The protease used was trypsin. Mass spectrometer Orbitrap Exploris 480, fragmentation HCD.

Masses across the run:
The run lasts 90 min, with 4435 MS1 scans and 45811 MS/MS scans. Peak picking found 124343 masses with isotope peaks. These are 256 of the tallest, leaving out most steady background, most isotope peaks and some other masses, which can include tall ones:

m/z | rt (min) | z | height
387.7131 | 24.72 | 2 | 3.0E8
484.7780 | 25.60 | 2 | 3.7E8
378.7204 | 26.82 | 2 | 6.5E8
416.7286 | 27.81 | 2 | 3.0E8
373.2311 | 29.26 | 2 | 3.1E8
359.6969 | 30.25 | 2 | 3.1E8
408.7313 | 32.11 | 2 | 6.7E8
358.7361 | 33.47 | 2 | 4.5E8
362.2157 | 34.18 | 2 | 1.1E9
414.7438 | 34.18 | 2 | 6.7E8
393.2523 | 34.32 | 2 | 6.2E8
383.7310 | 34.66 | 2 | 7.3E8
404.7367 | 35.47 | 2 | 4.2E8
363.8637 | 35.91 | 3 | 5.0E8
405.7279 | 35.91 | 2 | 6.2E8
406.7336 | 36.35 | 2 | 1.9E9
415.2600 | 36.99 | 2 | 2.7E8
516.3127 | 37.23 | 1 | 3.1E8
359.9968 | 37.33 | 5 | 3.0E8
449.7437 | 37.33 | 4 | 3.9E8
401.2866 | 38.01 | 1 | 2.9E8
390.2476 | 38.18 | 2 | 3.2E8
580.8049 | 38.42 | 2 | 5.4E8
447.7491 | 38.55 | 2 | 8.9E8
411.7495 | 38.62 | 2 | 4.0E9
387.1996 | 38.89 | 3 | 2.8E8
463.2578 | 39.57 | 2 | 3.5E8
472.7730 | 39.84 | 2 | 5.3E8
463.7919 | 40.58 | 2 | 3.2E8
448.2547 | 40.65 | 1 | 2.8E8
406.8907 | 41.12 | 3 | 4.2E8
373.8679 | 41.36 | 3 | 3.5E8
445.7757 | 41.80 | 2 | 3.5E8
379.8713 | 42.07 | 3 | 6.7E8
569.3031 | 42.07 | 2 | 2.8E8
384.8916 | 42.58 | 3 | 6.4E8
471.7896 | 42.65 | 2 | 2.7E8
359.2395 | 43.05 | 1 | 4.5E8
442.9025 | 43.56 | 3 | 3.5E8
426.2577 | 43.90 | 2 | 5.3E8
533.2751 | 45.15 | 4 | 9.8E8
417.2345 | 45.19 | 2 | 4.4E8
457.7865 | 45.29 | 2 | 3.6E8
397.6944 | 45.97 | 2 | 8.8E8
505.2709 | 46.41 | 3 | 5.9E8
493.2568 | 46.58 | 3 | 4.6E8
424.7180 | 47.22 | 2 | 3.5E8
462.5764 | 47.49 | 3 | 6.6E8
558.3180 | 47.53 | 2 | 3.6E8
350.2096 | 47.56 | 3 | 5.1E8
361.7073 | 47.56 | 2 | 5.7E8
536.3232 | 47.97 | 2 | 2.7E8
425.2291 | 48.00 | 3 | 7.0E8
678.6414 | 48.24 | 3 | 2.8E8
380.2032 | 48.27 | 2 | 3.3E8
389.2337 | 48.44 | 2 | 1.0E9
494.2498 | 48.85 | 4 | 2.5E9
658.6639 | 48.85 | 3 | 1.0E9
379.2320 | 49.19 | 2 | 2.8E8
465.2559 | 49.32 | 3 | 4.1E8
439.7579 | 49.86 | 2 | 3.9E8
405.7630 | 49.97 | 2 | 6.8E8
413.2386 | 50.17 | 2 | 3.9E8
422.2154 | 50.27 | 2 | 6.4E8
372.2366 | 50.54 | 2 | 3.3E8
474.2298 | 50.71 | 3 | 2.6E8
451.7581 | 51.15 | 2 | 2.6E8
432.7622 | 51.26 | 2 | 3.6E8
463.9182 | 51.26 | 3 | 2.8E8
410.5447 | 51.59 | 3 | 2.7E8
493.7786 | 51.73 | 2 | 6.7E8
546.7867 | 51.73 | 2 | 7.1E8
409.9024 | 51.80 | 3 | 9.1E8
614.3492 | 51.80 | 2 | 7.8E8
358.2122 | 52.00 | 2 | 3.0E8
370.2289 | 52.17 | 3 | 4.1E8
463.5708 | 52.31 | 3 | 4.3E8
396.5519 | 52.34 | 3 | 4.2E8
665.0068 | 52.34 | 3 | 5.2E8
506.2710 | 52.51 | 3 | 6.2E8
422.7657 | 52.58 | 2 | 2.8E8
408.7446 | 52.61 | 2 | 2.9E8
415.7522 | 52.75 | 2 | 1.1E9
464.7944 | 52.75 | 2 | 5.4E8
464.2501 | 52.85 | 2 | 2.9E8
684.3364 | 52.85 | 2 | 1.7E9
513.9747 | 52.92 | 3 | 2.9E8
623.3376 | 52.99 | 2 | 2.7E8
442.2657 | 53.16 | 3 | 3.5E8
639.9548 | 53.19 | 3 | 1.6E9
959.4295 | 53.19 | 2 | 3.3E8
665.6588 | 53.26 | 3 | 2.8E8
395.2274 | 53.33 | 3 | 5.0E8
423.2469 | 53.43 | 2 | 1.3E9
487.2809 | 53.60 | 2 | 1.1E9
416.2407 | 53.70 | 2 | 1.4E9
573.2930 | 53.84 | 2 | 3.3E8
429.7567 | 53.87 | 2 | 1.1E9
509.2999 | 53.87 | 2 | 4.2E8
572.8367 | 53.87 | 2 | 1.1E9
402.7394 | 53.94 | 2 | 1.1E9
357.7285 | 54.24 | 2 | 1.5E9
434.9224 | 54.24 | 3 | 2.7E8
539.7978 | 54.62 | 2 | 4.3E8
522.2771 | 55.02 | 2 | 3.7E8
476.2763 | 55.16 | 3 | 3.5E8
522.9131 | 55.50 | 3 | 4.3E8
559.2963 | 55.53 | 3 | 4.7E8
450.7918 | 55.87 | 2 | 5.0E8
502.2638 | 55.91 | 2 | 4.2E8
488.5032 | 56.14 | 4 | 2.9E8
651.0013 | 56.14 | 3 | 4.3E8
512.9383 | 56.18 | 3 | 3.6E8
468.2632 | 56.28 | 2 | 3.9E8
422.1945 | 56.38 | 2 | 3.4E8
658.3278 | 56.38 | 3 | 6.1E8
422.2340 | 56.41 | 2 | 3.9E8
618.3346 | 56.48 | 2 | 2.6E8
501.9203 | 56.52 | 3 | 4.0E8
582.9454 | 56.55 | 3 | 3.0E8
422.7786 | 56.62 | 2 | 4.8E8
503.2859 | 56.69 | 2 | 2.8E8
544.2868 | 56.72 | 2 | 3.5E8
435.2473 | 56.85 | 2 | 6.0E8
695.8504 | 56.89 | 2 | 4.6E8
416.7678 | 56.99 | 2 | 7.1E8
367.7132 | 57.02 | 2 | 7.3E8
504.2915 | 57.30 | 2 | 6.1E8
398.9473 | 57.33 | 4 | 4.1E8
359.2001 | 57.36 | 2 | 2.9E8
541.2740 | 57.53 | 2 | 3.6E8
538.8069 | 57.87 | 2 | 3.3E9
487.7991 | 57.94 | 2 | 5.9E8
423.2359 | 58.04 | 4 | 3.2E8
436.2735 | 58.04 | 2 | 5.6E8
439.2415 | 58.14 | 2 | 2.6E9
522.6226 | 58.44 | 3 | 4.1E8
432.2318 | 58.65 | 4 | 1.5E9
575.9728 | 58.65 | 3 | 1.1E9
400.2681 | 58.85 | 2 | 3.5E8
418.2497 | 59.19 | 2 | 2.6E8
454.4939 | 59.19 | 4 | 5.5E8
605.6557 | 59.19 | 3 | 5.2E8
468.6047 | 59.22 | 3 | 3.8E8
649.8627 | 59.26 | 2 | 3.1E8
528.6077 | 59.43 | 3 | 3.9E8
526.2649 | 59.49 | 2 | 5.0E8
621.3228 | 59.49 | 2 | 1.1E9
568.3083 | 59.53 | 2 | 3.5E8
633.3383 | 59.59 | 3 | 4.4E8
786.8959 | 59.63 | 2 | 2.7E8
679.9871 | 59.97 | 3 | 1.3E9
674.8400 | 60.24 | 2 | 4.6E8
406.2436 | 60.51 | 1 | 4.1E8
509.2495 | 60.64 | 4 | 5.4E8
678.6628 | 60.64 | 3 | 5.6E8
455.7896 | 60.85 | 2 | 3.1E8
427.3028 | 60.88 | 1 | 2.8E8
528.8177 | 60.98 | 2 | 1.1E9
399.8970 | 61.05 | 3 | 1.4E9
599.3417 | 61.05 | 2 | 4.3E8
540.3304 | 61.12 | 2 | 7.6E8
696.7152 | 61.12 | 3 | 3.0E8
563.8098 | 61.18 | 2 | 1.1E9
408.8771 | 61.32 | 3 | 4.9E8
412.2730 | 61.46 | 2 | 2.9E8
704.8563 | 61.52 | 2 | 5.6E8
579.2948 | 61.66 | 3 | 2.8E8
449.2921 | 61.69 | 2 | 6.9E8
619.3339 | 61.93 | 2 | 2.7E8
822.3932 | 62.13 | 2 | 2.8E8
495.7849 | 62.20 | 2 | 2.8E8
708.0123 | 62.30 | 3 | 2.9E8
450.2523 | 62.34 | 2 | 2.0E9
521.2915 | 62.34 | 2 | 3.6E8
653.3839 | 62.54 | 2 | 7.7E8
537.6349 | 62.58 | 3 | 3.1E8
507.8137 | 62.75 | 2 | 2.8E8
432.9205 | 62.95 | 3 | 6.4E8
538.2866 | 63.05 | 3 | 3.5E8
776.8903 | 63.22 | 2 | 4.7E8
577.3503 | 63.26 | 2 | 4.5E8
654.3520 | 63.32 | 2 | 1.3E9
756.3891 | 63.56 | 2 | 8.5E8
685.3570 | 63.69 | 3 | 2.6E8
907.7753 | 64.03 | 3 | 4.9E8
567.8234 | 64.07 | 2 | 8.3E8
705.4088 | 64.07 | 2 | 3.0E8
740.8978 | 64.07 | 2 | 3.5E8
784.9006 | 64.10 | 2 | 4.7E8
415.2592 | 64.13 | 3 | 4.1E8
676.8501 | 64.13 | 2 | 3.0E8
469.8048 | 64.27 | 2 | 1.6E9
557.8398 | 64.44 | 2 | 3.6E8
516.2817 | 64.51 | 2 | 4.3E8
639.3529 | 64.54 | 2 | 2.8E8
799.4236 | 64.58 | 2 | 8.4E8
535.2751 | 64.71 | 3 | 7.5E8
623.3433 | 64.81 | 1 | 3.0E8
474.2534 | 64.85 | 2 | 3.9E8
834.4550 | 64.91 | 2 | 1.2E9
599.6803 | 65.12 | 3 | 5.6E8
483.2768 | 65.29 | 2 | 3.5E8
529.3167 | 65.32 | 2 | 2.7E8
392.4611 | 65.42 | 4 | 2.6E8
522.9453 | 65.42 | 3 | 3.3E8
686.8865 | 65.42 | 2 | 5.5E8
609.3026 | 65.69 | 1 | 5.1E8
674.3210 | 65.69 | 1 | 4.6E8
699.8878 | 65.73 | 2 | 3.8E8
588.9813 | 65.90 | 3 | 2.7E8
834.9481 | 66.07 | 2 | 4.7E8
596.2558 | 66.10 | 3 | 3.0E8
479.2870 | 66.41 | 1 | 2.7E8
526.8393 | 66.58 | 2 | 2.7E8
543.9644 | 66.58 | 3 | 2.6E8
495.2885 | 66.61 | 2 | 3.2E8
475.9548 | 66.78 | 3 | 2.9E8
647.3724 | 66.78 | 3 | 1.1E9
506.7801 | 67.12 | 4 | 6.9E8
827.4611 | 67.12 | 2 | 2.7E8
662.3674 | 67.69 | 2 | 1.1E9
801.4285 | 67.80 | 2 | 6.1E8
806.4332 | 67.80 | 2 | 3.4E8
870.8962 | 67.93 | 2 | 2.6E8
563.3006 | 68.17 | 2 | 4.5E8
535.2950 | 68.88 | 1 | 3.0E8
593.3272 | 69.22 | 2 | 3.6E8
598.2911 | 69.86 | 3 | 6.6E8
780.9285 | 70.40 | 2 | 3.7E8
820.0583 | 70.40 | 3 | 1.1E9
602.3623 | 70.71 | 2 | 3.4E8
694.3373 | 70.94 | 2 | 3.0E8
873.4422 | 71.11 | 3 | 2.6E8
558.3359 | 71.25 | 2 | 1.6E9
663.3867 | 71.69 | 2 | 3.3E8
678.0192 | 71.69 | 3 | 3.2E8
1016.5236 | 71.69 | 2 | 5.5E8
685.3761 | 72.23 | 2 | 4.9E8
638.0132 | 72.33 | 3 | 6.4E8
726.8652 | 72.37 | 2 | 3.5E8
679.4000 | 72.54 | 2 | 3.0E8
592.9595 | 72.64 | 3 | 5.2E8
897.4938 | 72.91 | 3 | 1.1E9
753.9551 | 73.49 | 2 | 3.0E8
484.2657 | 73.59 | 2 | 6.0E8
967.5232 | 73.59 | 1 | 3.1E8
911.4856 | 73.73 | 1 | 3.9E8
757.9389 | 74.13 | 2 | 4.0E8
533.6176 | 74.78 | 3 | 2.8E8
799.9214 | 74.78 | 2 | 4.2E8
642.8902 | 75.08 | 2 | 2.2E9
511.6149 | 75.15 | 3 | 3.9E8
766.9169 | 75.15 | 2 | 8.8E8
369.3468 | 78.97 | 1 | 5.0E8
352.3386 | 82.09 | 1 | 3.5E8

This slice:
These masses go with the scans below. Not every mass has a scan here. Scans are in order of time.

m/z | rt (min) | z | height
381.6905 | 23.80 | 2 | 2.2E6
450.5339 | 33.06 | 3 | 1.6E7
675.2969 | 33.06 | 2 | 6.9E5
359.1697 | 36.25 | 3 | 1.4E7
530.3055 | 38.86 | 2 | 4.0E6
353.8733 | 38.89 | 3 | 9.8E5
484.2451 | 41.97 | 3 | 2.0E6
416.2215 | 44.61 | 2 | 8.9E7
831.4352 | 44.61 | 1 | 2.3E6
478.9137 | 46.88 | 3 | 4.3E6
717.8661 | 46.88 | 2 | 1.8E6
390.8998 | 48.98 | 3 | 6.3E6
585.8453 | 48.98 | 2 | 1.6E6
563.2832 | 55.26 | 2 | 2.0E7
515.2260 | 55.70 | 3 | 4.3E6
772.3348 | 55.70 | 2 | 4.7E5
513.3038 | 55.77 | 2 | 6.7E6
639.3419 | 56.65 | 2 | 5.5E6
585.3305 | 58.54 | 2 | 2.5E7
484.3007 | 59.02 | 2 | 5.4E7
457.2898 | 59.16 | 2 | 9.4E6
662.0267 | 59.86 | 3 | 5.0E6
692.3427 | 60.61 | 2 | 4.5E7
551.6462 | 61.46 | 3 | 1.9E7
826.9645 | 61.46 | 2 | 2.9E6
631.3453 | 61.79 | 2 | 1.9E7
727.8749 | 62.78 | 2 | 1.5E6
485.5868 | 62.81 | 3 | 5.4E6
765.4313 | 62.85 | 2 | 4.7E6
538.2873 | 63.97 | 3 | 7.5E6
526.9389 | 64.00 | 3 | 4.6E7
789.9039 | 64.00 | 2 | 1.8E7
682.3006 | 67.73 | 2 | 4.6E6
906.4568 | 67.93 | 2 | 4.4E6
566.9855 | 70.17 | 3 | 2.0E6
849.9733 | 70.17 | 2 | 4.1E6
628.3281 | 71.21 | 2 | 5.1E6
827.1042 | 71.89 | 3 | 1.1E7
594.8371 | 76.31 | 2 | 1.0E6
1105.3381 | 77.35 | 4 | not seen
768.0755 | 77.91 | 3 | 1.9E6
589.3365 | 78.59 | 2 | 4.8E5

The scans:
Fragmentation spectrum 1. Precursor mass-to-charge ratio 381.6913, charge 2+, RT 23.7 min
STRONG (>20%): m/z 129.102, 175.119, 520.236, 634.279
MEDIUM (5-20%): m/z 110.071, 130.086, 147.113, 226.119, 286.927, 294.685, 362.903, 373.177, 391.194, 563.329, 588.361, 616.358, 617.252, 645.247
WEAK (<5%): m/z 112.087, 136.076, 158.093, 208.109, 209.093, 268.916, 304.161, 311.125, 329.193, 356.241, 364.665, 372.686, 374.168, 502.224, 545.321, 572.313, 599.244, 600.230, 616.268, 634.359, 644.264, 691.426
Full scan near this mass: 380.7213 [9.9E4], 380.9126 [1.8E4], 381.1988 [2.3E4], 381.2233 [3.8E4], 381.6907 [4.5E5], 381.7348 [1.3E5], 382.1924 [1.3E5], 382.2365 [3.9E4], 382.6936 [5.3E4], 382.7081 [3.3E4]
Fragment assignments: 147.113 y1 +K; 520.236 y5; 634.279 y6 +N; 616.268 b6; 129.102 y1-H2O; 130.086 y1-NH3; 502.224 y5-H2O; 617.252 y6-NH3; 226.119 b2-NH3; 599.244 b6-NH3; 329.193 a3; 372.686 precursor-H2O++; 373.177 precursor-NH3++
Peptide call: KNNDGSK
Estimated probability: 70%
Next best: something unlisted, probability 30%

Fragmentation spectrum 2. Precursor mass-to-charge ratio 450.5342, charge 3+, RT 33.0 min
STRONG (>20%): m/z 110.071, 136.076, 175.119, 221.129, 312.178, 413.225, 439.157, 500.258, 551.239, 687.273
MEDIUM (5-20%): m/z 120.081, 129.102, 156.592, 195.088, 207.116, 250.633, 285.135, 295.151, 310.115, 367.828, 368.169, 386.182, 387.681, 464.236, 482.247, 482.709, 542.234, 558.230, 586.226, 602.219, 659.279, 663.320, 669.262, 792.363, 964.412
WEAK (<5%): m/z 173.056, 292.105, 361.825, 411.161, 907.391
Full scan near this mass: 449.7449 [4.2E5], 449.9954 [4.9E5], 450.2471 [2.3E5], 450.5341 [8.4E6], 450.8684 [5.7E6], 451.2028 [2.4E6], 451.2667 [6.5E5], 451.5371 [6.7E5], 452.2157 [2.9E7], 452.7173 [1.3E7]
Fragment assignments: 175.119 y1 +R; 312.178 y2 +H; 156.592 y2++; 413.225 y3 +T; 207.116 y3++; 500.258 y4 +S; 250.633 y4++; 663.320 y5 +Y; 792.363 y6 +E; 907.391 y7 +D; 964.412 y8 +G; 482.709 y8++; 551.239 y9++ +H; 367.828 y9+++; 386.182 b3 +TFH; 558.230 b5 +GD; 687.273 b6 +E; 295.151 y2-NH3; 482.247 y4-H2O; 387.681 y6-H2O++; 542.234 y9-H2O++; 368.169 b3-H2O; 669.262 b6-H2O; 221.129 a2; 659.279 a6; 173.056 int(GD); 195.088 int(HG); 285.135 int(FH); 310.115 int(HGD); 439.157 int(HGDE); 110.071 immonium H; 120.081 immonium F; 136.076 immonium Y
Peptide call: TFHGDEYSTHR
Estimated probability: 99%

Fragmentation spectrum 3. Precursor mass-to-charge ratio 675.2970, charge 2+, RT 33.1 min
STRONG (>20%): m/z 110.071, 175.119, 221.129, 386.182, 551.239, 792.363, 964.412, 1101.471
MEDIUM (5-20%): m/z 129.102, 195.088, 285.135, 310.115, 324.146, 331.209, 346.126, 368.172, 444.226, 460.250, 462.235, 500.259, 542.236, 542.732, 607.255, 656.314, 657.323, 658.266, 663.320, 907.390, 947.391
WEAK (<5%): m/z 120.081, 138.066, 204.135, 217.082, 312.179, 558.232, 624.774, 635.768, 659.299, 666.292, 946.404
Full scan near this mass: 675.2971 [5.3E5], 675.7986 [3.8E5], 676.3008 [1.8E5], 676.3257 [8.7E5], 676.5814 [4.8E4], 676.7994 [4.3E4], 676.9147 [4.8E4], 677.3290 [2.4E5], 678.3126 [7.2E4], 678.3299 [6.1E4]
The same neutral mass as scan 2, at another charge and at about the same time. The peaks in common include scan 2's y1, y2, y4, y5, y6, y7, y8 and y9++.
Fragment assignments: 175.119 y1 +R; 312.179 y2 +H; 500.259 y4 +ST; 663.320 y5 +Y; 792.363 y6 +E; 907.390 y7 +D; 964.412 y8 +G; 1101.471 y9 +H; 551.239 y9++; 624.774 y10++ +F; 386.182 b3 +TFH; 558.232 b5 +GD; 946.404 y8-H2O; 947.391 y8-NH3; 542.236 y9-H2O++; 368.172 b3-H2O; 221.129 a2; 666.292 precursor-H2O++; 195.088 int(HG); 285.135 int(FH); 310.115 int(HGD); 110.071 immonium H; 120.081 immonium F
Peptide call: TFHGDEYSTHR
Estimated probability: 99%

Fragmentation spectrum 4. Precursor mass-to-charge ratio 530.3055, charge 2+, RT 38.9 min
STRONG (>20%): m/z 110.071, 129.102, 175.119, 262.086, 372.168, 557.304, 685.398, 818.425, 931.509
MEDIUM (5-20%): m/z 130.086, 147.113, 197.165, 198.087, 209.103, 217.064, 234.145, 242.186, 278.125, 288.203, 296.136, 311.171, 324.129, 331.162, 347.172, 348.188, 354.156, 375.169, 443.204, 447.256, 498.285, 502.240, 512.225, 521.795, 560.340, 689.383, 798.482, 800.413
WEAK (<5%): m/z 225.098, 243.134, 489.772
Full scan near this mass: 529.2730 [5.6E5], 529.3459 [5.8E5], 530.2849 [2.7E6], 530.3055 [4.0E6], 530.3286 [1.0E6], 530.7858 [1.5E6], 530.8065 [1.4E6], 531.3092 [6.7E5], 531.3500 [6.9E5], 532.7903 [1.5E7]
Fragment assignments: 147.113 y1 +K; 234.145 y2 +S; 348.188 y3 +N; 447.256 y4 +V; 560.340 y5 +I; 689.383 y6 +E; 818.425 y7 +E; 931.509 y8 +I; 242.186 b2 +KI; 129.102 y1-H2O; 130.086 y1-NH3; 331.162 y3-NH3; 800.413 y7-H2O; 521.795 precursor-NH3++
Peptide call: KIEEIVNSK
Estimated probability: 99%
Probably co-isolated: M(+15.99)NIKPLGDR/2 at m/z 530.28, with 175.119 y1; 262.086 b2; 375.169 b3; 557.304 y5; 685.398 y6; 798.482 y7

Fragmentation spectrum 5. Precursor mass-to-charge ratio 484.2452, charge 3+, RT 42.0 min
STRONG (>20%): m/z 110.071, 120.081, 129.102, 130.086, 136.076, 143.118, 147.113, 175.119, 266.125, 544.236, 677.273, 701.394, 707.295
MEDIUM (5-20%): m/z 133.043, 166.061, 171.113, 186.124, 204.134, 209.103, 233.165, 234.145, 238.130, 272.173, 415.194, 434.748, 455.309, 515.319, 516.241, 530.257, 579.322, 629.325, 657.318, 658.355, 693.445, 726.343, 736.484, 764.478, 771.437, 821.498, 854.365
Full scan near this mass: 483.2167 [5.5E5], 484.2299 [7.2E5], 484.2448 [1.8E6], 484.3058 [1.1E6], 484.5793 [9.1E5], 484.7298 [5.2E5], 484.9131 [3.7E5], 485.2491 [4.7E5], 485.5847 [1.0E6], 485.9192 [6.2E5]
Fragment assignments: 147.113 y1 +K; 579.322 y5; 415.194 b3 +REE; 544.236 b4 +E; 657.318 b5 +L; 129.102 y1-H2O; 130.086 y1-NH3; 515.319 y5-CH4SO; 726.343 b6-H2O; 516.241 a4; 629.325 a5
Peptide call: REEELSQTAM(+15.99)LK
Estimated probability: 90%

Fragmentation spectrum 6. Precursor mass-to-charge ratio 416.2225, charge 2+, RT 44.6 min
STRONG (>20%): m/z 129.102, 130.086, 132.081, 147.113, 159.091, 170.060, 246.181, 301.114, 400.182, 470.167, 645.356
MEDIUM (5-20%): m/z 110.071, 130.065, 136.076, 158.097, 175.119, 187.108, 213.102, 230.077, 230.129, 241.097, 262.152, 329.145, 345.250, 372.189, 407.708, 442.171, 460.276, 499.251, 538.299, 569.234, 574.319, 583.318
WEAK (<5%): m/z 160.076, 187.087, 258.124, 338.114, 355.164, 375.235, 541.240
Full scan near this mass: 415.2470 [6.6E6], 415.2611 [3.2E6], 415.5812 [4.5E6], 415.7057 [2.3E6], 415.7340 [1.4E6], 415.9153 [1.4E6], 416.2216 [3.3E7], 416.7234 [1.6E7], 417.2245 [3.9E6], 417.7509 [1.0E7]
Fragment assignments: 147.113 y1 +K; 246.181 y2 +V; 345.250 y3 +V; 460.276 y4 +D; 574.319 y5 +N; 645.356 y6 +A; 258.124 b2 +WA; 129.102 y1-H2O; 130.086 y1-NH3; 470.167 b4-NH3; 569.234 b5-NH3; 230.129 a2; 407.708 precursor-NH3++; 230.077 int(ND); 301.114 int(AND); 329.145 int(NDV); 400.182 int(ANDV); 159.091 immonium W
Peptide call: WANDVVK
Estimated probability: 99%

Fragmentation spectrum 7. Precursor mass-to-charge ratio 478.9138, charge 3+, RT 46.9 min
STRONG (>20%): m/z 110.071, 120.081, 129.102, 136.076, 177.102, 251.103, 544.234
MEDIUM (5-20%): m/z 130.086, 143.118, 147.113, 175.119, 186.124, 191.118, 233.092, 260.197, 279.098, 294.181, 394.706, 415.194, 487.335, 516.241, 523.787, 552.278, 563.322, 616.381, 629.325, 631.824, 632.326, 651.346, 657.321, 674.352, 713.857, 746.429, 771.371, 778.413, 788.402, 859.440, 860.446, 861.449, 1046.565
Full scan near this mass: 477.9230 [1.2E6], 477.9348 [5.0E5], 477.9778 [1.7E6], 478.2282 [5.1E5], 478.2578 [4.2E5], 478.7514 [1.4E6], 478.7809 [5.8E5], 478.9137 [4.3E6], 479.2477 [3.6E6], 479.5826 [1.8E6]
Compared with scan 5, this peptide measures about 15.99 Da lighter. The peaks in common include scan 5's b3, b4, b5 and y1. Shifted by that mass: scan 5's y5 to 563.322.
Fragment assignments: 147.113 y1 +K; 260.197 y2 +L; 563.322 y5 +TAM; 778.413 y7 +SQ; 415.194 b3 +REE; 544.234 b4 +E; 657.321 b5 +L; 129.102 y1-H2O; 130.086 y1-NH3; 674.352 y6-NH3; 516.241 a4; 629.325 a5
Peptide call: REEELSQTAMLK
Estimated probability: 99%

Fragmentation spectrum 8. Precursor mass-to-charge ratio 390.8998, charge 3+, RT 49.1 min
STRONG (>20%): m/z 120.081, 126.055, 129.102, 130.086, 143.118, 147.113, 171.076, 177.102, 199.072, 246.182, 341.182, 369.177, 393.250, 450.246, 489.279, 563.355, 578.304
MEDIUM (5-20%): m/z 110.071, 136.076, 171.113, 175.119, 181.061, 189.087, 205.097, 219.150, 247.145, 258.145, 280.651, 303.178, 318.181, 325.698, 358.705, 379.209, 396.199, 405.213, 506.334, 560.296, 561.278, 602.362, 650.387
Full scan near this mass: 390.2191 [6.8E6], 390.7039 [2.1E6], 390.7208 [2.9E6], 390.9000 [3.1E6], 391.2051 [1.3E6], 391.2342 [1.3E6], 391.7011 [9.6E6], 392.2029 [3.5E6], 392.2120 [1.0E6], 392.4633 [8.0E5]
Fragment assignments: 175.119 y1 +R; 489.279 y4 +SNI; 602.362 y5 +L; 341.182 b3-H2O
Peptide call: TKEPLLSNIR
Estimated probability: 90%

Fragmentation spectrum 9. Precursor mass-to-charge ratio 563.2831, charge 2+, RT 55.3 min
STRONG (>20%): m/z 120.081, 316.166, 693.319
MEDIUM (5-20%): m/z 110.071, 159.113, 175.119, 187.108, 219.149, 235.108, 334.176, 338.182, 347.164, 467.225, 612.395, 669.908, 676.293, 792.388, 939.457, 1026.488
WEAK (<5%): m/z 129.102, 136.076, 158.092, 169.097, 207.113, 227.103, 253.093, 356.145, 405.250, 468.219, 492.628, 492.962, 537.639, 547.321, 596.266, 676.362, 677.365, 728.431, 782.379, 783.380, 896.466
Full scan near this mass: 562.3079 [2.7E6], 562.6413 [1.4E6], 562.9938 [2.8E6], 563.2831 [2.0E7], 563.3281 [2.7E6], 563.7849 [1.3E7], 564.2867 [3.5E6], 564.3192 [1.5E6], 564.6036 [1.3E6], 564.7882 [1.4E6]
Fragment assignments: 175.119 y1 +R; 338.182 y2 +Y; 467.225 y3 +E; 596.266 y4 +E; 693.319 y5 +P; 347.164 y5++; 792.388 y6 +V; 939.457 y7 +F; 1026.488 y8 +S; 187.108 b2 +VS; 334.176 b3 +F; 158.092 y1-NH3; 676.293 y5-NH3; 169.097 b2-H2O; 316.166 b3-H2O; 159.113 a2; 207.113 int(SF-CO); 227.103 int(PE); 235.108 int(SF); 356.145 int(PEE); 120.081 immonium F; 136.076 immonium Y
Peptide call: VSFVPEEYR
Estimated probability: 99%

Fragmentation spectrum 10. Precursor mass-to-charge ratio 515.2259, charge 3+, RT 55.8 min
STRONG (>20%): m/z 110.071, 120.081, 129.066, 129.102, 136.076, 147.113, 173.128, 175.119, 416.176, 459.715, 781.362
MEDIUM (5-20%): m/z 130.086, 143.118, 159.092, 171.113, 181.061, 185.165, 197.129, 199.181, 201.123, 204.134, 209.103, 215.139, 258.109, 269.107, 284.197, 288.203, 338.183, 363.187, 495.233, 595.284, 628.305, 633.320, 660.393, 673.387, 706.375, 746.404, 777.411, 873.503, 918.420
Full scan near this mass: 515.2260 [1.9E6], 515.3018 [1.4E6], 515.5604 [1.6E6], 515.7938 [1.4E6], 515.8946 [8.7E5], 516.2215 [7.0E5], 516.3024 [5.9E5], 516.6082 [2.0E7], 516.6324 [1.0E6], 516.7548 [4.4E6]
Fragment assignments: 175.119 y1 +R; 338.183 y2 +Y; 595.284 y4 +QE; 781.362 y5 +W; 918.420 y6 +H; 459.715 y6++; 495.233 y7++ +A; 209.103 int(AH); 258.109 int(QE); 110.071 immonium H; 120.081 immonium F; 136.076 immonium Y; 159.092 immonium W
Peptide call: EDFYAHWQEYR
Estimated probability: 99%

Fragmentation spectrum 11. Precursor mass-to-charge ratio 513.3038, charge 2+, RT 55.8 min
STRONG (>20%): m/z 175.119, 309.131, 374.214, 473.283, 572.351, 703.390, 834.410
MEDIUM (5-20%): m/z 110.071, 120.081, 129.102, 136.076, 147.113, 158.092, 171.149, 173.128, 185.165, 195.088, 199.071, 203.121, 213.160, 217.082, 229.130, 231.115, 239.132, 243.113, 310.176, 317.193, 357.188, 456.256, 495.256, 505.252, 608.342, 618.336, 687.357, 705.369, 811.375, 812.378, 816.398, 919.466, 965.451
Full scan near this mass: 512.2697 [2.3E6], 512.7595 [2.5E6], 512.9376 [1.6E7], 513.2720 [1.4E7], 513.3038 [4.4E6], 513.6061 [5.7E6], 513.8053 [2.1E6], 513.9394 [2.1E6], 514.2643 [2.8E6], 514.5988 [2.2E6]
Fragment assignments: 147.113 y1 +K; 129.102 y1-H2O; 173.128 a2; 110.071 immonium H
Peptide call: SLDHLISLK
Estimated probability: 60%
Next best: something unlisted, probability 40%

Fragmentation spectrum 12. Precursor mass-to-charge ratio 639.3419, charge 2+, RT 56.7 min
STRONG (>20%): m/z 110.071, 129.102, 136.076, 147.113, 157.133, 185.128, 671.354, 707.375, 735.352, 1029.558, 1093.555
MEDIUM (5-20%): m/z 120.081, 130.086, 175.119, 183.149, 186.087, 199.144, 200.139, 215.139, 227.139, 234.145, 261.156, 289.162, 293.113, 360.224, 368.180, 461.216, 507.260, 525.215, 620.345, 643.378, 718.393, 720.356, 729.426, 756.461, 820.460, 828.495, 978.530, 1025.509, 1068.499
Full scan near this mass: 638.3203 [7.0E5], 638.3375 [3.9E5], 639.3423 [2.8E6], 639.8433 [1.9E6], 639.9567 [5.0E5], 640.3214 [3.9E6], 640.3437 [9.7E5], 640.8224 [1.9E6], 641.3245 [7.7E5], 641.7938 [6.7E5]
Fragment assignments: 147.113 y1 +K; 261.156 y3 +GG; 360.224 y4 +V; 507.260 y5 +M(+15.99); 620.345 y6 +I; 707.375 y7 +S; 820.460 y8 +L; 978.530 y10 +GT; 1093.555 y11 +D; 185.128 b2 +AI; 129.102 y1-H2O; 130.086 y1-NH3; 643.378 y7-CH4SO; 756.461 y8-CH4SO; 1029.558 y11-CH4SO; 157.133 a2
Peptide call: AIDGTLSIM(+15.99)VGGK
Estimated probability: 99%
Probably co-isolated: KYEELGYGQLPIC(+57.02)M(+15.99)AK/3 at m/z 639.32, with 525.215 y4; 720.356 b6; 735.352 y6; 1068.499 b9

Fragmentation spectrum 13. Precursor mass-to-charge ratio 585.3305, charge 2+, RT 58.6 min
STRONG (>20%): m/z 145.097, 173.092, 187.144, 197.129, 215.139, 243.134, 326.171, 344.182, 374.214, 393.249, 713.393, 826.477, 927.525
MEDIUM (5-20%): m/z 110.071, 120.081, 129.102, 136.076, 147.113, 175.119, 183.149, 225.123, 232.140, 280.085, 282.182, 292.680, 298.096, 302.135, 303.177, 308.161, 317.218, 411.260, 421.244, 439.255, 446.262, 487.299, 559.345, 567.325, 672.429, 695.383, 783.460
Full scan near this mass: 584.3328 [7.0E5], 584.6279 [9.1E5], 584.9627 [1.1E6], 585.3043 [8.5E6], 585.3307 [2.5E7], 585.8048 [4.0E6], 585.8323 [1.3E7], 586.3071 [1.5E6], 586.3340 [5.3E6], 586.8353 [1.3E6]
Fragment assignments: 175.119 y1 +R; 232.140 y2 +G; 303.177 y3 +A; 374.214 y4 +A; 487.299 y5 +I; 292.680 y6++ +P; 713.393 y7 +E; 826.477 y8 +L; 927.525 y9 +T; 243.134 b2 +EL; 344.182 b3 +T; 567.325 y6-NH3; 695.383 y7-H2O; 225.123 b2-H2O; 326.171 b3-H2O; 439.255 b4-H2O; 215.139 a2; 282.182 int(PIA)
Peptide call: ELTLEPIAAGR
Estimated probability: 99%

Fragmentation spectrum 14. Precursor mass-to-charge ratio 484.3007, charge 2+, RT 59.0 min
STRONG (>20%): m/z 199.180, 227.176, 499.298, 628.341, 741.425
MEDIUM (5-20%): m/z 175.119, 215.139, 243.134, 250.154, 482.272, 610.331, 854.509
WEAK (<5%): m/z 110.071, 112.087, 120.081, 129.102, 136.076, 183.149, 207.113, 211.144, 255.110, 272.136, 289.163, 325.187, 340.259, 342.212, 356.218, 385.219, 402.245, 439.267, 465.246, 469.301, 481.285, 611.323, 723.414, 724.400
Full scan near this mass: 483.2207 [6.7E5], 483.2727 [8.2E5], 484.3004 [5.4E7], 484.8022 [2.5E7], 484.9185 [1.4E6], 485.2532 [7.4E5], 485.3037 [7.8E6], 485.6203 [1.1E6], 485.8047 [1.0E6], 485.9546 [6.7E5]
Fragment assignments: 175.119 y1 +R; 289.163 y2 +N; 402.245 y3 +L; 499.298 y4 +P; 250.154 y4++; 628.341 y5 +E; 741.425 y6 +L; 854.509 y7 +L; 227.176 b2 +LL; 340.259 b3 +L; 469.301 b4 +E; 272.136 y2-NH3; 385.219 y3-NH3; 481.285 y4-H2O; 482.272 y4-NH3; 610.331 y5-H2O; 723.414 y6-H2O; 724.400 y6-NH3; 199.180 a2; 183.149 int(PL-CO); 211.144 int(PL); 215.139 int(LE-CO); 243.134 int(LE); 325.187 int(PLN); 356.218 int(LLE); 112.087 immonium R-NH3
Peptide call: LLLEPLNR
Estimated probability: 99%

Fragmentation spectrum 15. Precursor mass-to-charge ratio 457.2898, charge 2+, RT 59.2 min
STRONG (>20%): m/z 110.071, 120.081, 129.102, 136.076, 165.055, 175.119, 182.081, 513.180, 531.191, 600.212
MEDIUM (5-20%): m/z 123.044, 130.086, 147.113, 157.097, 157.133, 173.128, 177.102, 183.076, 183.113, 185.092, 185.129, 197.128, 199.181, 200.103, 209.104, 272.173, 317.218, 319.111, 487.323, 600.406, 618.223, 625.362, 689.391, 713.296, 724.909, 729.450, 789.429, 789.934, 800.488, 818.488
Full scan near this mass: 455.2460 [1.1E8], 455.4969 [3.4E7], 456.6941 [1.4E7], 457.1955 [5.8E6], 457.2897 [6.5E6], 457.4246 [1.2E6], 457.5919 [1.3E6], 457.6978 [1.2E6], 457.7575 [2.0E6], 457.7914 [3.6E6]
Fragment assignments: 147.113 y1 +K; 317.218 y3 +GL; 487.323 y5 +GL; 600.406 y6 +L; 729.450 y7 +E; 800.488 y8 +A; 185.129 b2 +LA; 129.102 y1-H2O; 130.086 y1-NH3; 157.133 a2
Peptide call: LAELGLGLK
Estimated probability: 90%

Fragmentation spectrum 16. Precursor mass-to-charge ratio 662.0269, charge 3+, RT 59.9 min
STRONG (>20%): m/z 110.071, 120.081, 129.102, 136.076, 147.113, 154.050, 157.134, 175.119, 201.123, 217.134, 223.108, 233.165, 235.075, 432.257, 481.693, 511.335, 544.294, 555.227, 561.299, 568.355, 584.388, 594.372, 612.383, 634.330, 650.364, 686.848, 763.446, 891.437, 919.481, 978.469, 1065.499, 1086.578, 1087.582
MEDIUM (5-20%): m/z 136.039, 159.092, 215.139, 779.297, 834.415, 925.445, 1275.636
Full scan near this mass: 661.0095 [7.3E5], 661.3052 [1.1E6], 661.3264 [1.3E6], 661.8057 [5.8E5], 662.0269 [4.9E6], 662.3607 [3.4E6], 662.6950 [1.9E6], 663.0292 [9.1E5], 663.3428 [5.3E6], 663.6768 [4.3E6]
Fragment assignments: 175.119 y1 +R; 432.257 y4 +GVT; 561.299 y5 +E; 834.415 y7 +C(+57.02)L; 891.437 y8 +G; 978.469 y9 +S; 1065.499 y10 +S; 1275.636 y12 +PL; 686.848 y13++ +P; 511.335 b5; 612.383 b6 +T; 594.372 b6-H2O; 584.388 a6
Peptide call: RGALLTPPLSSGC(+57.02)LEGVTR
Estimated probability: 99%

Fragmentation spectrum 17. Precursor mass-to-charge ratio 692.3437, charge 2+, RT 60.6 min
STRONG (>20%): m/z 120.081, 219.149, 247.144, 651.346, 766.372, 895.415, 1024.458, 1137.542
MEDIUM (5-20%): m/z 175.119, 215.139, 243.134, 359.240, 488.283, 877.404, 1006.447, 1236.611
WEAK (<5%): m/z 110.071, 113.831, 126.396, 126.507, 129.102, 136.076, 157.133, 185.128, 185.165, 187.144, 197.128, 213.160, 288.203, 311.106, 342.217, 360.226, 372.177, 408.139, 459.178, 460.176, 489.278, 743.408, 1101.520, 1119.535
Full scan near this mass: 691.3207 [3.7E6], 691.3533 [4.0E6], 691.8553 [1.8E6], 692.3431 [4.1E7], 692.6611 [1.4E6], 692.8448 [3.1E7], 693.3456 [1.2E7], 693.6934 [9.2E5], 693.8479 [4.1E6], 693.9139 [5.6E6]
Fragment assignments: 175.119 y1 +R; 288.203 y2 +I; 359.240 y3 +A; 488.283 y4 +E; 651.346 y5 +Y; 766.372 y6 +D; 895.415 y7 +E; 1024.458 y8 +E; 1137.542 y9 +L; 1236.611 y10 +V; 247.144 b2 +FV; 360.226 b3 +L; 877.404 y7-H2O; 1006.447 y8-H2O; 1119.535 y9-H2O; 342.217 b3-H2O; 219.149 a2; 157.133 int(AI-CO); 185.128 int(AI); 185.165 int(VL-CO); 213.160 int(VL); 215.139 int(LE-CO); 243.134 int(LE); 372.177 int(LEE); 408.139 int(EDY); 120.081 immonium F; 136.076 immonium Y
Peptide call: FVLEEDYEAIR
Estimated probability: 99%

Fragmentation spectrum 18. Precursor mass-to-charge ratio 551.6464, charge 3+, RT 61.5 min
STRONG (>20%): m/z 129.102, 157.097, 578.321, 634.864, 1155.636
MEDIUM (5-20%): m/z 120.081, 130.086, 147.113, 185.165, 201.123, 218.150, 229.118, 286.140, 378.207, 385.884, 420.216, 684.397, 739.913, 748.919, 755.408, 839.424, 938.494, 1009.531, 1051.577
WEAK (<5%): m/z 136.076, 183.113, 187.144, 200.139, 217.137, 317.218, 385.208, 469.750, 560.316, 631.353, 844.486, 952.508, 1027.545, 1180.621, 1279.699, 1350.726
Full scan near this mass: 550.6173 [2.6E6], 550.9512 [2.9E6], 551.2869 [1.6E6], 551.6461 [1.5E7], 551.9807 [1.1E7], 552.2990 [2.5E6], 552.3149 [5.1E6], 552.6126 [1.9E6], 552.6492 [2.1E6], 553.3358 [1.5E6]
Fragment assignments: 147.113 y1 +K; 218.150 y2 +A; 317.218 y3 +V; 844.486 y7; 1155.636 y10 +PVD; 578.321 y10++; 634.864 y11++ +L; 684.397 y12++ +V; 748.919 y13++ +E; 157.097 b2 +GV; 286.140 b3 +E; 385.208 b4 +V; 130.086 y1-NH3; 200.139 y2-H2O; 201.123 y2-NH3; 739.913 y13-H2O++; 129.102 a2; 229.118 int(VE)
Peptide call: GVEVLPVDRLEEVAK
Estimated probability: 99%

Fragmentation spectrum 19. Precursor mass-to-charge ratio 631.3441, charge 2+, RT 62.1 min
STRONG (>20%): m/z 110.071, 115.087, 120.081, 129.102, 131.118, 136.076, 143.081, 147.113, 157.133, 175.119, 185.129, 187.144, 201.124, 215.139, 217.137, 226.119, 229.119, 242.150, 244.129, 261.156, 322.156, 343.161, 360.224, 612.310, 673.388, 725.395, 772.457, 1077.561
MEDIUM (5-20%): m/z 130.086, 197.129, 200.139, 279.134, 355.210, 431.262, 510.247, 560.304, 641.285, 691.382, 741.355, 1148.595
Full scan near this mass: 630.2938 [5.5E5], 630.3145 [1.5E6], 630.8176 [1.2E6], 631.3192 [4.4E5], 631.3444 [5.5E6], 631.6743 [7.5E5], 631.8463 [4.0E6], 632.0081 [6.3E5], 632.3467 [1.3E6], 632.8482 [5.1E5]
Relative to scan 12, this peptide measures about 16.00 Da lighter. Shared peaks include that scan's b2, y1, y3 and y4. Shifted by that mass: that scan's y7 to 691.382, y11 to 1077.561.
Fragment assignments: 147.113 y1 +K; 261.156 y3 +GG; 360.224 y4 +V; 691.382 y7 +SIM; 1077.561 y11; 185.129 b2 +AI; 129.102 y1-H2O; 130.086 y1-NH3; 244.129 y3-NH3; 157.133 a2
Peptide call: AIDGTLSIMVGGK
Estimated probability: 90%

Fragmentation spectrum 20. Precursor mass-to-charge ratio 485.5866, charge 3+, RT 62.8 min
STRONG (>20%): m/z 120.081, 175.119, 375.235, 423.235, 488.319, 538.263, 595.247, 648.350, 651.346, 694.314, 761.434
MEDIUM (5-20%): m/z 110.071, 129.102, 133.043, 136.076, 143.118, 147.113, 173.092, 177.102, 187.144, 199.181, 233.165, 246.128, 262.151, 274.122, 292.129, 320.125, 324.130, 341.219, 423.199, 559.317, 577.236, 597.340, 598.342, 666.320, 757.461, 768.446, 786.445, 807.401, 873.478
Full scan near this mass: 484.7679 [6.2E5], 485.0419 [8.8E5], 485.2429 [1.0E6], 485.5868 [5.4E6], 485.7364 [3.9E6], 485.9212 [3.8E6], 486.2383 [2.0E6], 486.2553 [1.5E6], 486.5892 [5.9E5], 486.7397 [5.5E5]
Fragment assignments: 175.119 y1 +R; 262.151 y2 +S; 375.235 y3 +I; 488.319 y4 +L; 648.350 y5 +C(+57.02); 761.434 y6 +L; 324.130 b3 +HGE; 423.199 b4 +V; 595.247 b6 +DG; 694.314 b7 +V; 807.401 b8 +L; 577.236 b6-H2O; 666.320 a7; 246.128 int(LC(+57.02)-CO); 274.122 int(LC(+57.02)); 110.071 immonium H; 133.043 immonium C(cam)
Peptide call: HGEVDGVLC(+57.02)LISR
Estimated probability: 99%

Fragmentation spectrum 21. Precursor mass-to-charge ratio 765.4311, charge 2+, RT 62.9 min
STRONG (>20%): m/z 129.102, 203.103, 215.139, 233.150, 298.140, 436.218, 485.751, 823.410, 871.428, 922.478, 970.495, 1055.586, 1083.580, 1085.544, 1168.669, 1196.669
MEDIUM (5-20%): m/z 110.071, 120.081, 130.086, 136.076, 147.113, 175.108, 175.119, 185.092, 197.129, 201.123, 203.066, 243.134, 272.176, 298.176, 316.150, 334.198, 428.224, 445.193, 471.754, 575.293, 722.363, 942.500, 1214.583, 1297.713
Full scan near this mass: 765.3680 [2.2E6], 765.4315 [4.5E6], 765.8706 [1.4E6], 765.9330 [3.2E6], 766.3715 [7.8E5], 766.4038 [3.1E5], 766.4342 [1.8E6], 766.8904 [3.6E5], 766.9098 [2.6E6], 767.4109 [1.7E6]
Fragment assignments: 233.150 y2 +TL; 334.198 y3 +T; 871.428 b8; 436.218 b8++; 970.495 b9 +V; 485.751 b9++; 1083.580 b10 +I; 1196.669 b11 +I; 1297.713 b12 +T; 215.139 y2-H2O; 942.500 a9; 1055.586 a10; 1168.669 a11; 175.108 int(TT-CO); 185.092 int(TT-H2O); 203.103 int(TT)
Peptide call: EALRGESQVIITTL
Estimated probability: 90%

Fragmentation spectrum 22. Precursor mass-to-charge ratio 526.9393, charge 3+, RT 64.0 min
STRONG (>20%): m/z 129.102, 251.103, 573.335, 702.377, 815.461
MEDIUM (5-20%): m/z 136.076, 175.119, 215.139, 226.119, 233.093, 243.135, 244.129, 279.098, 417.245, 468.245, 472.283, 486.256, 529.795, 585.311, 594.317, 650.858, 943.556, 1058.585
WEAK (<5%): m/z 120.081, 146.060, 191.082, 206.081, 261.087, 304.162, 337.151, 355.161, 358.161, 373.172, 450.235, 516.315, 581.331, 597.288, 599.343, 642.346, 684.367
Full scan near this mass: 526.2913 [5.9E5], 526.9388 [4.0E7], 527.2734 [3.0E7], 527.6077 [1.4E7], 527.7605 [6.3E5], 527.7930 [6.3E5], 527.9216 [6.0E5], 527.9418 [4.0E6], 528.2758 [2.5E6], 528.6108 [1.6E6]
Fragment assignments: 175.119 y1 +R; 304.162 y2 +E; 417.245 y3 +L; 516.315 y4 +V; 573.335 y5 +G; 702.377 y6 +E; 815.461 y7 +L; 943.556 y8 +K; 472.283 y8++; 1058.585 y9 +D; 529.795 y9++; 594.317 y10++ +E; 650.858 y11++ +I; 279.098 b2 +DY; 684.367 y6-H2O; 585.311 y10-H2O++; 642.346 y11-NH3++; 261.087 b2-H2O; 251.103 a2; 215.139 int(IE-CO); 243.135 int(IE); 244.129 int(DK); 355.161 int(EDK-H2O); 358.161 int(IED); 373.172 int(EDK); 486.256 int(IEDK); 136.076 immonium Y
Peptide call: DYIEDKLEGVLER
Estimated probability: 99%

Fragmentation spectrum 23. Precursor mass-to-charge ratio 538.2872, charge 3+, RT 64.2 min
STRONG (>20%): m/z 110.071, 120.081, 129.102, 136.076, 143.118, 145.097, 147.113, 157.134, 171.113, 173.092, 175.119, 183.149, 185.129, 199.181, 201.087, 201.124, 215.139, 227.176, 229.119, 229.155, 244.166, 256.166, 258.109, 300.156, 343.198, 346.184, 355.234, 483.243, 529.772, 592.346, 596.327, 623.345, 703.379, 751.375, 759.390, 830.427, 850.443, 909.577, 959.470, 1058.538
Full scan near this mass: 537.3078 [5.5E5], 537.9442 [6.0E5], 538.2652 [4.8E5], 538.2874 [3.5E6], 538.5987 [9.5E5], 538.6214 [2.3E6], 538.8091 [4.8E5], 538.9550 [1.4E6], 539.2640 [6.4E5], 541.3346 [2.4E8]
Fragment assignments: 175.119 y1 +R; 346.184 y4 +GGG; 483.243 y5 +H; 596.327 y6 +I; 759.390 y7 +Y; 830.427 y8 +A; 959.470 y9 +E; 1058.538 y10 +V; 529.772 y10++; 185.129 b2 +IA; 256.166 b3 +A; 157.134 a2; 143.118 int(GI-CO); 171.113 int(GI); 173.092 int(AE-CO); 201.087 int(AE); 201.124 int(VE-CO); 229.119 int(VE); 258.109 int(AEG); 300.156 int(EGI); 110.071 immonium H; 136.076 immonium Y
Peptide call: IAAEGIVEAYIHGGGR
Estimated probability: 99%

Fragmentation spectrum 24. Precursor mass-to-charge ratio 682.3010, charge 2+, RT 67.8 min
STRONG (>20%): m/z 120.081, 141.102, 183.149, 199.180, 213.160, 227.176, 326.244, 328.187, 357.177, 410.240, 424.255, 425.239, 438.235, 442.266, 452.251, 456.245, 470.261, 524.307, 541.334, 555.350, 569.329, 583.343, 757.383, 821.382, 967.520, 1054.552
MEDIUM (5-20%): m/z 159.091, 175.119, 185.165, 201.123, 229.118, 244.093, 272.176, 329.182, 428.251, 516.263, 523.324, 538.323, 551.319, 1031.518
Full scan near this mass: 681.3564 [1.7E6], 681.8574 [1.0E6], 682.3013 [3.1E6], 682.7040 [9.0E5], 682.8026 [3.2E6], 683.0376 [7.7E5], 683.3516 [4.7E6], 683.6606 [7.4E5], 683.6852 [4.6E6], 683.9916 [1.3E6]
Fragment assignments: none
Peptide call: unassigned

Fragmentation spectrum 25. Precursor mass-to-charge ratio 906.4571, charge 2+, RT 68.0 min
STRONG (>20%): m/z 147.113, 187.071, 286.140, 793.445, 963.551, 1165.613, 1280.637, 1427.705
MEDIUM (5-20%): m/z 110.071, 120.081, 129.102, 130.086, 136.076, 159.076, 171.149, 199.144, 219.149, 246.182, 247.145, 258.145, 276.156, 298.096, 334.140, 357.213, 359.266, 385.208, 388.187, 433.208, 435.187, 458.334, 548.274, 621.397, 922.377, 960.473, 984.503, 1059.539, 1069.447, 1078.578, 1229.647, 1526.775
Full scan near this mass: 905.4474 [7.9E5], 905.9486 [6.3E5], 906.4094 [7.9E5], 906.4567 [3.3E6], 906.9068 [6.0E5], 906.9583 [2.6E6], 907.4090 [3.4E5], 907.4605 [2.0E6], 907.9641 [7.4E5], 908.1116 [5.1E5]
Fragment assignments: 147.113 y1 +K; 246.182 y2 +V; 359.266 y3 +I; 458.334 y4 +V; 621.397 y5 +Y; 793.445 y7 +GD; 963.551 y9 +GI; 1078.578 y10 +D; 1165.613 y11 +S; 1280.637 y12 +D; 1427.705 y13 +F; 1526.775 y14 +V; 187.071 b2 +GE; 286.140 b3 +V; 385.208 b4 +V; 129.102 y1-H2O; 130.086 y1-NH3; 159.076 a2; 258.145 a3; 357.213 a4; 171.149 int(VV-CO); 199.144 int(VV); 219.149 int(VF-CO); 247.145 int(VF); 435.187 int(GDYV); 120.081 immonium F; 136.076 immonium Y
Peptide call: GEVVFDSDGIGDYVIVK
Estimated probability: 99%

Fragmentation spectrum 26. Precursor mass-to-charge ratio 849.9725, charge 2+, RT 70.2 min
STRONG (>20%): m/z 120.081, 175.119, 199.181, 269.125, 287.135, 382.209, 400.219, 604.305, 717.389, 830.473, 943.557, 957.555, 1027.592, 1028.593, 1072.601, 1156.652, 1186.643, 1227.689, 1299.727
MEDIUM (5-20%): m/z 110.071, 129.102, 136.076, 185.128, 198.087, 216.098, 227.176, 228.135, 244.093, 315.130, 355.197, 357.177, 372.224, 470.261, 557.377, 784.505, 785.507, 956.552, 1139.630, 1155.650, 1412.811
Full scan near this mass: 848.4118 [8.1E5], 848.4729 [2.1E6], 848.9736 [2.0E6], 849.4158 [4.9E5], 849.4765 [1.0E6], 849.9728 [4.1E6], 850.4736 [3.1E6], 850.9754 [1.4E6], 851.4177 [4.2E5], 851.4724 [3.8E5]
Fragment assignments: 175.119 y1 +R; 604.305 y5; 717.389 y6 +I; 830.473 y7 +I; 943.557 y8 +L; 1072.601 y9 +E; 1186.643 y10 +N; 1299.727 y11 +I; 1412.811 y12 +L; 216.098 b3 +GGT; 287.135 b4 +A; 400.219 b5 +L; 198.087 b3-H2O; 269.125 b4-H2O; 382.209 b5-H2O; 372.224 a5; 185.128 int(AL); 199.181 int(LI-CO); 227.176 int(LI); 228.135 int(IN); 244.093 int(NE); 357.177 int(INE); 470.261 int(LINE)
Peptide call: GGTALINELIITQAER
Estimated probability: 99%

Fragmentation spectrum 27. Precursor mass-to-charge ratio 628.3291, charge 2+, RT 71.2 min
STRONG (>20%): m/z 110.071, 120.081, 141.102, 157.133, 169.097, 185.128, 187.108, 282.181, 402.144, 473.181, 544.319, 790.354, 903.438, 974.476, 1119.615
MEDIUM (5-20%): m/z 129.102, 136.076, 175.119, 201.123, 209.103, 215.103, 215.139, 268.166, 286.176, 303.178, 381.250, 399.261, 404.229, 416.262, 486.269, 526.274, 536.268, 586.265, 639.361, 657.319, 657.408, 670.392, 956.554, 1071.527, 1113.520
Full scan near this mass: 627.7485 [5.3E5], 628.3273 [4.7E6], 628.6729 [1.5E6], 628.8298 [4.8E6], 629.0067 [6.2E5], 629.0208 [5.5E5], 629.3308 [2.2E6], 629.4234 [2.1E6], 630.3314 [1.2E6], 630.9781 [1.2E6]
Fragment assignments: 402.144 y3 +HMD; 473.181 y4 +A; 586.265 y5 +I; 790.354 y7 +GF; 903.438 y8 +I; 974.476 y9 +A; 1071.527 y10 +P; 536.268 y10++; 185.128 b2 +AI; 282.181 b3 +P; 670.392 b7; 157.133 a2; 141.102 int(PA-CO); 169.097 int(PA); 209.103 int(AH); 486.269 int(PAIGF); 110.071 immonium H; 120.081 immonium F
Peptide call: AIPAIGFIAHMD
Estimated probability: 99%

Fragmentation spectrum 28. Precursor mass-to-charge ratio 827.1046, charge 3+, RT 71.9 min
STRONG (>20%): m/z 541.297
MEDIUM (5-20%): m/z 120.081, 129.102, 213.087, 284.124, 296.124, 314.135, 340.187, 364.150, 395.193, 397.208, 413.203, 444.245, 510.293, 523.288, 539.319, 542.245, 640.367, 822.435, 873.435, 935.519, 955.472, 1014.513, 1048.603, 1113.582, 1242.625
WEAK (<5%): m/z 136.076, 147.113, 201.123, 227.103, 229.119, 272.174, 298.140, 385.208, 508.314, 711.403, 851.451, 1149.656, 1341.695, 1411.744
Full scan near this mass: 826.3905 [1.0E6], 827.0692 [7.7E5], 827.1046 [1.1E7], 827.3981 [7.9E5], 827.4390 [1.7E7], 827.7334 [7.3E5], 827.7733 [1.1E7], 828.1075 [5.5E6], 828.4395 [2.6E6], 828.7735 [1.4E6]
Fragment assignments: 147.113 y1 +K; 444.245 y4 +PAE; 541.297 y5 +P; 640.367 y6 +V; 711.403 y7 +A; 955.472 y9 +ED; 539.319 b5; 822.435 b8 +PAD; 935.519 b9 +I; 1048.603 b10 +I; 1149.656 b11 +T; 1411.744 b13 +FD; 129.102 y1-H2O; 523.288 y5-H2O; 201.123 int(DI-CO); 227.103 int(PE); 229.119 int(DI); 284.124 int(PAD); 298.140 int(APE); 340.187 int(PEI); 364.150 int(TFD); 395.193 int(PPAE); 397.208 int(IPAD); 510.293 int(PADII); 120.081 immonium F
Peptide call: KAPEIPADIITFDLEDAVPPAEK
Estimated probability: 99%

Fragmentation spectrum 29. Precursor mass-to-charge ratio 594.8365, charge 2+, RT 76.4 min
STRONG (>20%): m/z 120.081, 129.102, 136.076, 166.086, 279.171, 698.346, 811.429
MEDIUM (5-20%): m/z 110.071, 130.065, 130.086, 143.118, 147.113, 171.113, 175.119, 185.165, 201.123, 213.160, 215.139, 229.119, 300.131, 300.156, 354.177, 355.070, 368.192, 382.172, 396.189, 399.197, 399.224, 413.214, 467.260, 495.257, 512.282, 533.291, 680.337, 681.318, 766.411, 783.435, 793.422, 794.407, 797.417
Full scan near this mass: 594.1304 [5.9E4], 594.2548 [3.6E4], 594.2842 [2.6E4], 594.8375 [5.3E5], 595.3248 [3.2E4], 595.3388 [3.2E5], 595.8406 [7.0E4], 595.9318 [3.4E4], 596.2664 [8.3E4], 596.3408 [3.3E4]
Fragment assignments: 166.086 y1 +F; 279.171 y2 +I; 171.113 b2 +LG; 413.214 b5 +GNA; 512.282 b6 +V; 698.346 b8 +AD; 811.429 b9 +I; 396.189 b5-NH3; 495.257 b6-NH3; 680.337 b8-H2O; 681.318 b8-NH3; 793.422 b9-H2O; 794.407 b9-NH3; 143.118 a2; 783.435 a9; 185.165 int(IV-CO); 201.123 int(DI-CO); 213.160 int(IV); 229.119 int(DI); 300.131 int(GGNA); 300.156 int(ADI); 399.224 int(VADI); 120.081 immonium F
Peptide call: LGGNAVADIVIF
Estimated probability: 99%

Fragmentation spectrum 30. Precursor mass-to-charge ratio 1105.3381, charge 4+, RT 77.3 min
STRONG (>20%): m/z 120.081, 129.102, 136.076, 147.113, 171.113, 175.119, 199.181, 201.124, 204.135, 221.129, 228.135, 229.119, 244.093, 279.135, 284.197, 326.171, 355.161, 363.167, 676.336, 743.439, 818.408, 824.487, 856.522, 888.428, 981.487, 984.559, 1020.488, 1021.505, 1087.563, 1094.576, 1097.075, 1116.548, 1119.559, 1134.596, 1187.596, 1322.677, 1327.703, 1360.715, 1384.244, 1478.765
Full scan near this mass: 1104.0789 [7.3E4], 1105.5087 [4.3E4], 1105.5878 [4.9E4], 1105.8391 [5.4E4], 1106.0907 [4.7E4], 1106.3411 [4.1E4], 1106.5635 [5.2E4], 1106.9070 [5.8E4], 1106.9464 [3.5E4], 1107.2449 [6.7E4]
Fragment assignments: none
Peptide call: none found

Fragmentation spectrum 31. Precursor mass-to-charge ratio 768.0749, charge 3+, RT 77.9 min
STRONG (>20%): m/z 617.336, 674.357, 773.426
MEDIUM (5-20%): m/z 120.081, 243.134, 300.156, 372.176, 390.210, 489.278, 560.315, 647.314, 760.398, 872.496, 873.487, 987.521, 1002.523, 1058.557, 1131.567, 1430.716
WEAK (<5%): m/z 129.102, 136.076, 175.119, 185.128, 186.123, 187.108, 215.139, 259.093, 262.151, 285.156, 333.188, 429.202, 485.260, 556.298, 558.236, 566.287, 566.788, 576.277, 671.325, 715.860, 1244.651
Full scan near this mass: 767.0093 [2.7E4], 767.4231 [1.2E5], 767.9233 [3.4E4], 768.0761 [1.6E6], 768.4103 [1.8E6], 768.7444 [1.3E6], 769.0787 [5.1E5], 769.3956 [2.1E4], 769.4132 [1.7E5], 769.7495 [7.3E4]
Fragment assignments: 175.119 y1 +R; 262.151 y2 +S; 333.188 y3 +A; 390.210 y4 +G; 489.278 y5 +V; 560.315 y6 +A; 617.336 y7 +G; 674.357 y8 +G; 773.426 y9 +V; 872.496 y10 +V; 987.521 y11 +D; 1058.557 y12 +A; 186.123 b2 +GK; 576.277 b5 +ENF; 647.314 b6 +A; 760.398 b7 +L; 873.487 b8 +L; 1002.523 b9 +E; 1131.567 b10 +E; 566.287 b10++; 1244.651 b11 +L; 1430.716 b13 +AD; 715.860 b13++; 485.260 y11-H2O++; 185.128 int(AL); 215.139 int(LE-CO); 243.134 int(LE); 259.093 int(EE); 285.156 int(VGGA); 300.156 int(LAD); 372.176 int(LEE); 120.081 immonium F; 566.788 b10++ M+1
Peptide call: GKENFALLEELADVVGGAVGASR
Estimated probability: 99%

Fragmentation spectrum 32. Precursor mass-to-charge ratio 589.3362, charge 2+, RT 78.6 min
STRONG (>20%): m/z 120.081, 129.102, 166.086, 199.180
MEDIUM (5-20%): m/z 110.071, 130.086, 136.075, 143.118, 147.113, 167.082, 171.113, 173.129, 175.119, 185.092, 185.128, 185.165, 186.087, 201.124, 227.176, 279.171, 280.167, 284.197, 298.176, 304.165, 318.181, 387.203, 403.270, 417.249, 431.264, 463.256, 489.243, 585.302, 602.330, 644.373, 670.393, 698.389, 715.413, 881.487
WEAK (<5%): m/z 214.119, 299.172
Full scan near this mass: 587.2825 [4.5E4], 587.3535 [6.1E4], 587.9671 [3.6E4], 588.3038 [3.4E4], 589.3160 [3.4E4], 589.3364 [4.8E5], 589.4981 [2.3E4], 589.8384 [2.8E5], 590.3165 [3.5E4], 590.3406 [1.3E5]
Fragment assignments: 166.086 y1 +F; 279.171 y2 +L; 463.256 y4 +PS; 227.176 b2 +IL; 284.197 b3 +G; 431.264 b4 +F; 644.373 b6 +VN; 715.413 b7 +A; 698.389 b7-NH3; 881.487 b9-H2O; 199.180 a2; 403.270 a4; 143.118 int(LG-CO); 167.082 int(PS-H2O); 171.113 int(LG); 173.129 int(SL-CO); 185.092 int(PS); 186.087 int(NA); 201.124 int(SL); 214.119 int(VN); 280.167 int(PSL-H2O); 298.176 int(PSL); 304.165 int(GFV); 318.181 int(LGF); 417.249 int(LGFV); 120.081 immonium F
Peptide call: ILGFVNAPSLF
Estimated probability: 99%

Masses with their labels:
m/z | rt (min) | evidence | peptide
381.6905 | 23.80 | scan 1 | KNNDGSK (uncertain)
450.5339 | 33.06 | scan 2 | TFHGDEYSTHR
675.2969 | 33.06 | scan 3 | TFHGDEYSTHR
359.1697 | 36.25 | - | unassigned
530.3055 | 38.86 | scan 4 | KIEEIVNSK
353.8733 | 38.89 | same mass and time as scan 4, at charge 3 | KIEEIVNSK
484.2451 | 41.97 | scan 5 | REEELSQTAM(+15.99)LK
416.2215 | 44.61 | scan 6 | WANDVVK
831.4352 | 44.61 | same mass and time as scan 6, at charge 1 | WANDVVK
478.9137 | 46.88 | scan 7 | REEELSQTAMLK
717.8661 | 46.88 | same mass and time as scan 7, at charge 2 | REEELSQTAMLK
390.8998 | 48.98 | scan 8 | TKEPLLSNIR
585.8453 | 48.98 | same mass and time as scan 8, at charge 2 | TKEPLLSNIR
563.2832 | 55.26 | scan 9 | VSFVPEEYR
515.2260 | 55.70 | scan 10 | EDFYAHWQEYR
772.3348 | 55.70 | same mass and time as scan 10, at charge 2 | EDFYAHWQEYR
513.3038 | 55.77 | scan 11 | SLDHLISLK (uncertain)
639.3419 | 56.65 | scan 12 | AIDGTLSIM(+15.99)VGGK
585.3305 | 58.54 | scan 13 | ELTLEPIAAGR
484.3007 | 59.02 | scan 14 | LLLEPLNR
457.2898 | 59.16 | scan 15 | LAELGLGLK
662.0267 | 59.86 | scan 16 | RGALLTPPLSSGC(+57.02)LEGVTR
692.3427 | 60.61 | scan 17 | FVLEEDYEAIR
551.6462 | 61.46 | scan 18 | GVEVLPVDRLEEVAK
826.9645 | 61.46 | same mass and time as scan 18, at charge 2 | GVEVLPVDRLEEVAK
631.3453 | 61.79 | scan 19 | AIDGTLSIMVGGK
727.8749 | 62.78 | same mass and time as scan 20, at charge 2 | HGEVDGVLC(+57.02)LISR
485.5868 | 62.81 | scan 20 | HGEVDGVLC(+57.02)LISR
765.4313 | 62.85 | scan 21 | EALRGESQVIITTL
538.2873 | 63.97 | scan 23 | IAAEGIVEAYIHGGGR
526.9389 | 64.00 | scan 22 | DYIEDKLEGVLER
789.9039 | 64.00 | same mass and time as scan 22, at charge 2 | DYIEDKLEGVLER
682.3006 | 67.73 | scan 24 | unassigned
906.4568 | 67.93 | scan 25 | GEVVFDSDGIGDYVIVK
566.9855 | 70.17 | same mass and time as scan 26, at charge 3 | GGTALINELIITQAER
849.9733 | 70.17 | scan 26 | GGTALINELIITQAER
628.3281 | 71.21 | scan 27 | AIPAIGFIAHMD
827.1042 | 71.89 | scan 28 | KAPEIPADIITFDLEDAVPPAEK
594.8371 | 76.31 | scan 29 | LGGNAVADIVIF
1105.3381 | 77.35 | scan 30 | unassigned
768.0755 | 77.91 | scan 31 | GKENFALLEELADVVGGAVGASR
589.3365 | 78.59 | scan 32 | ILGFVNAPSLF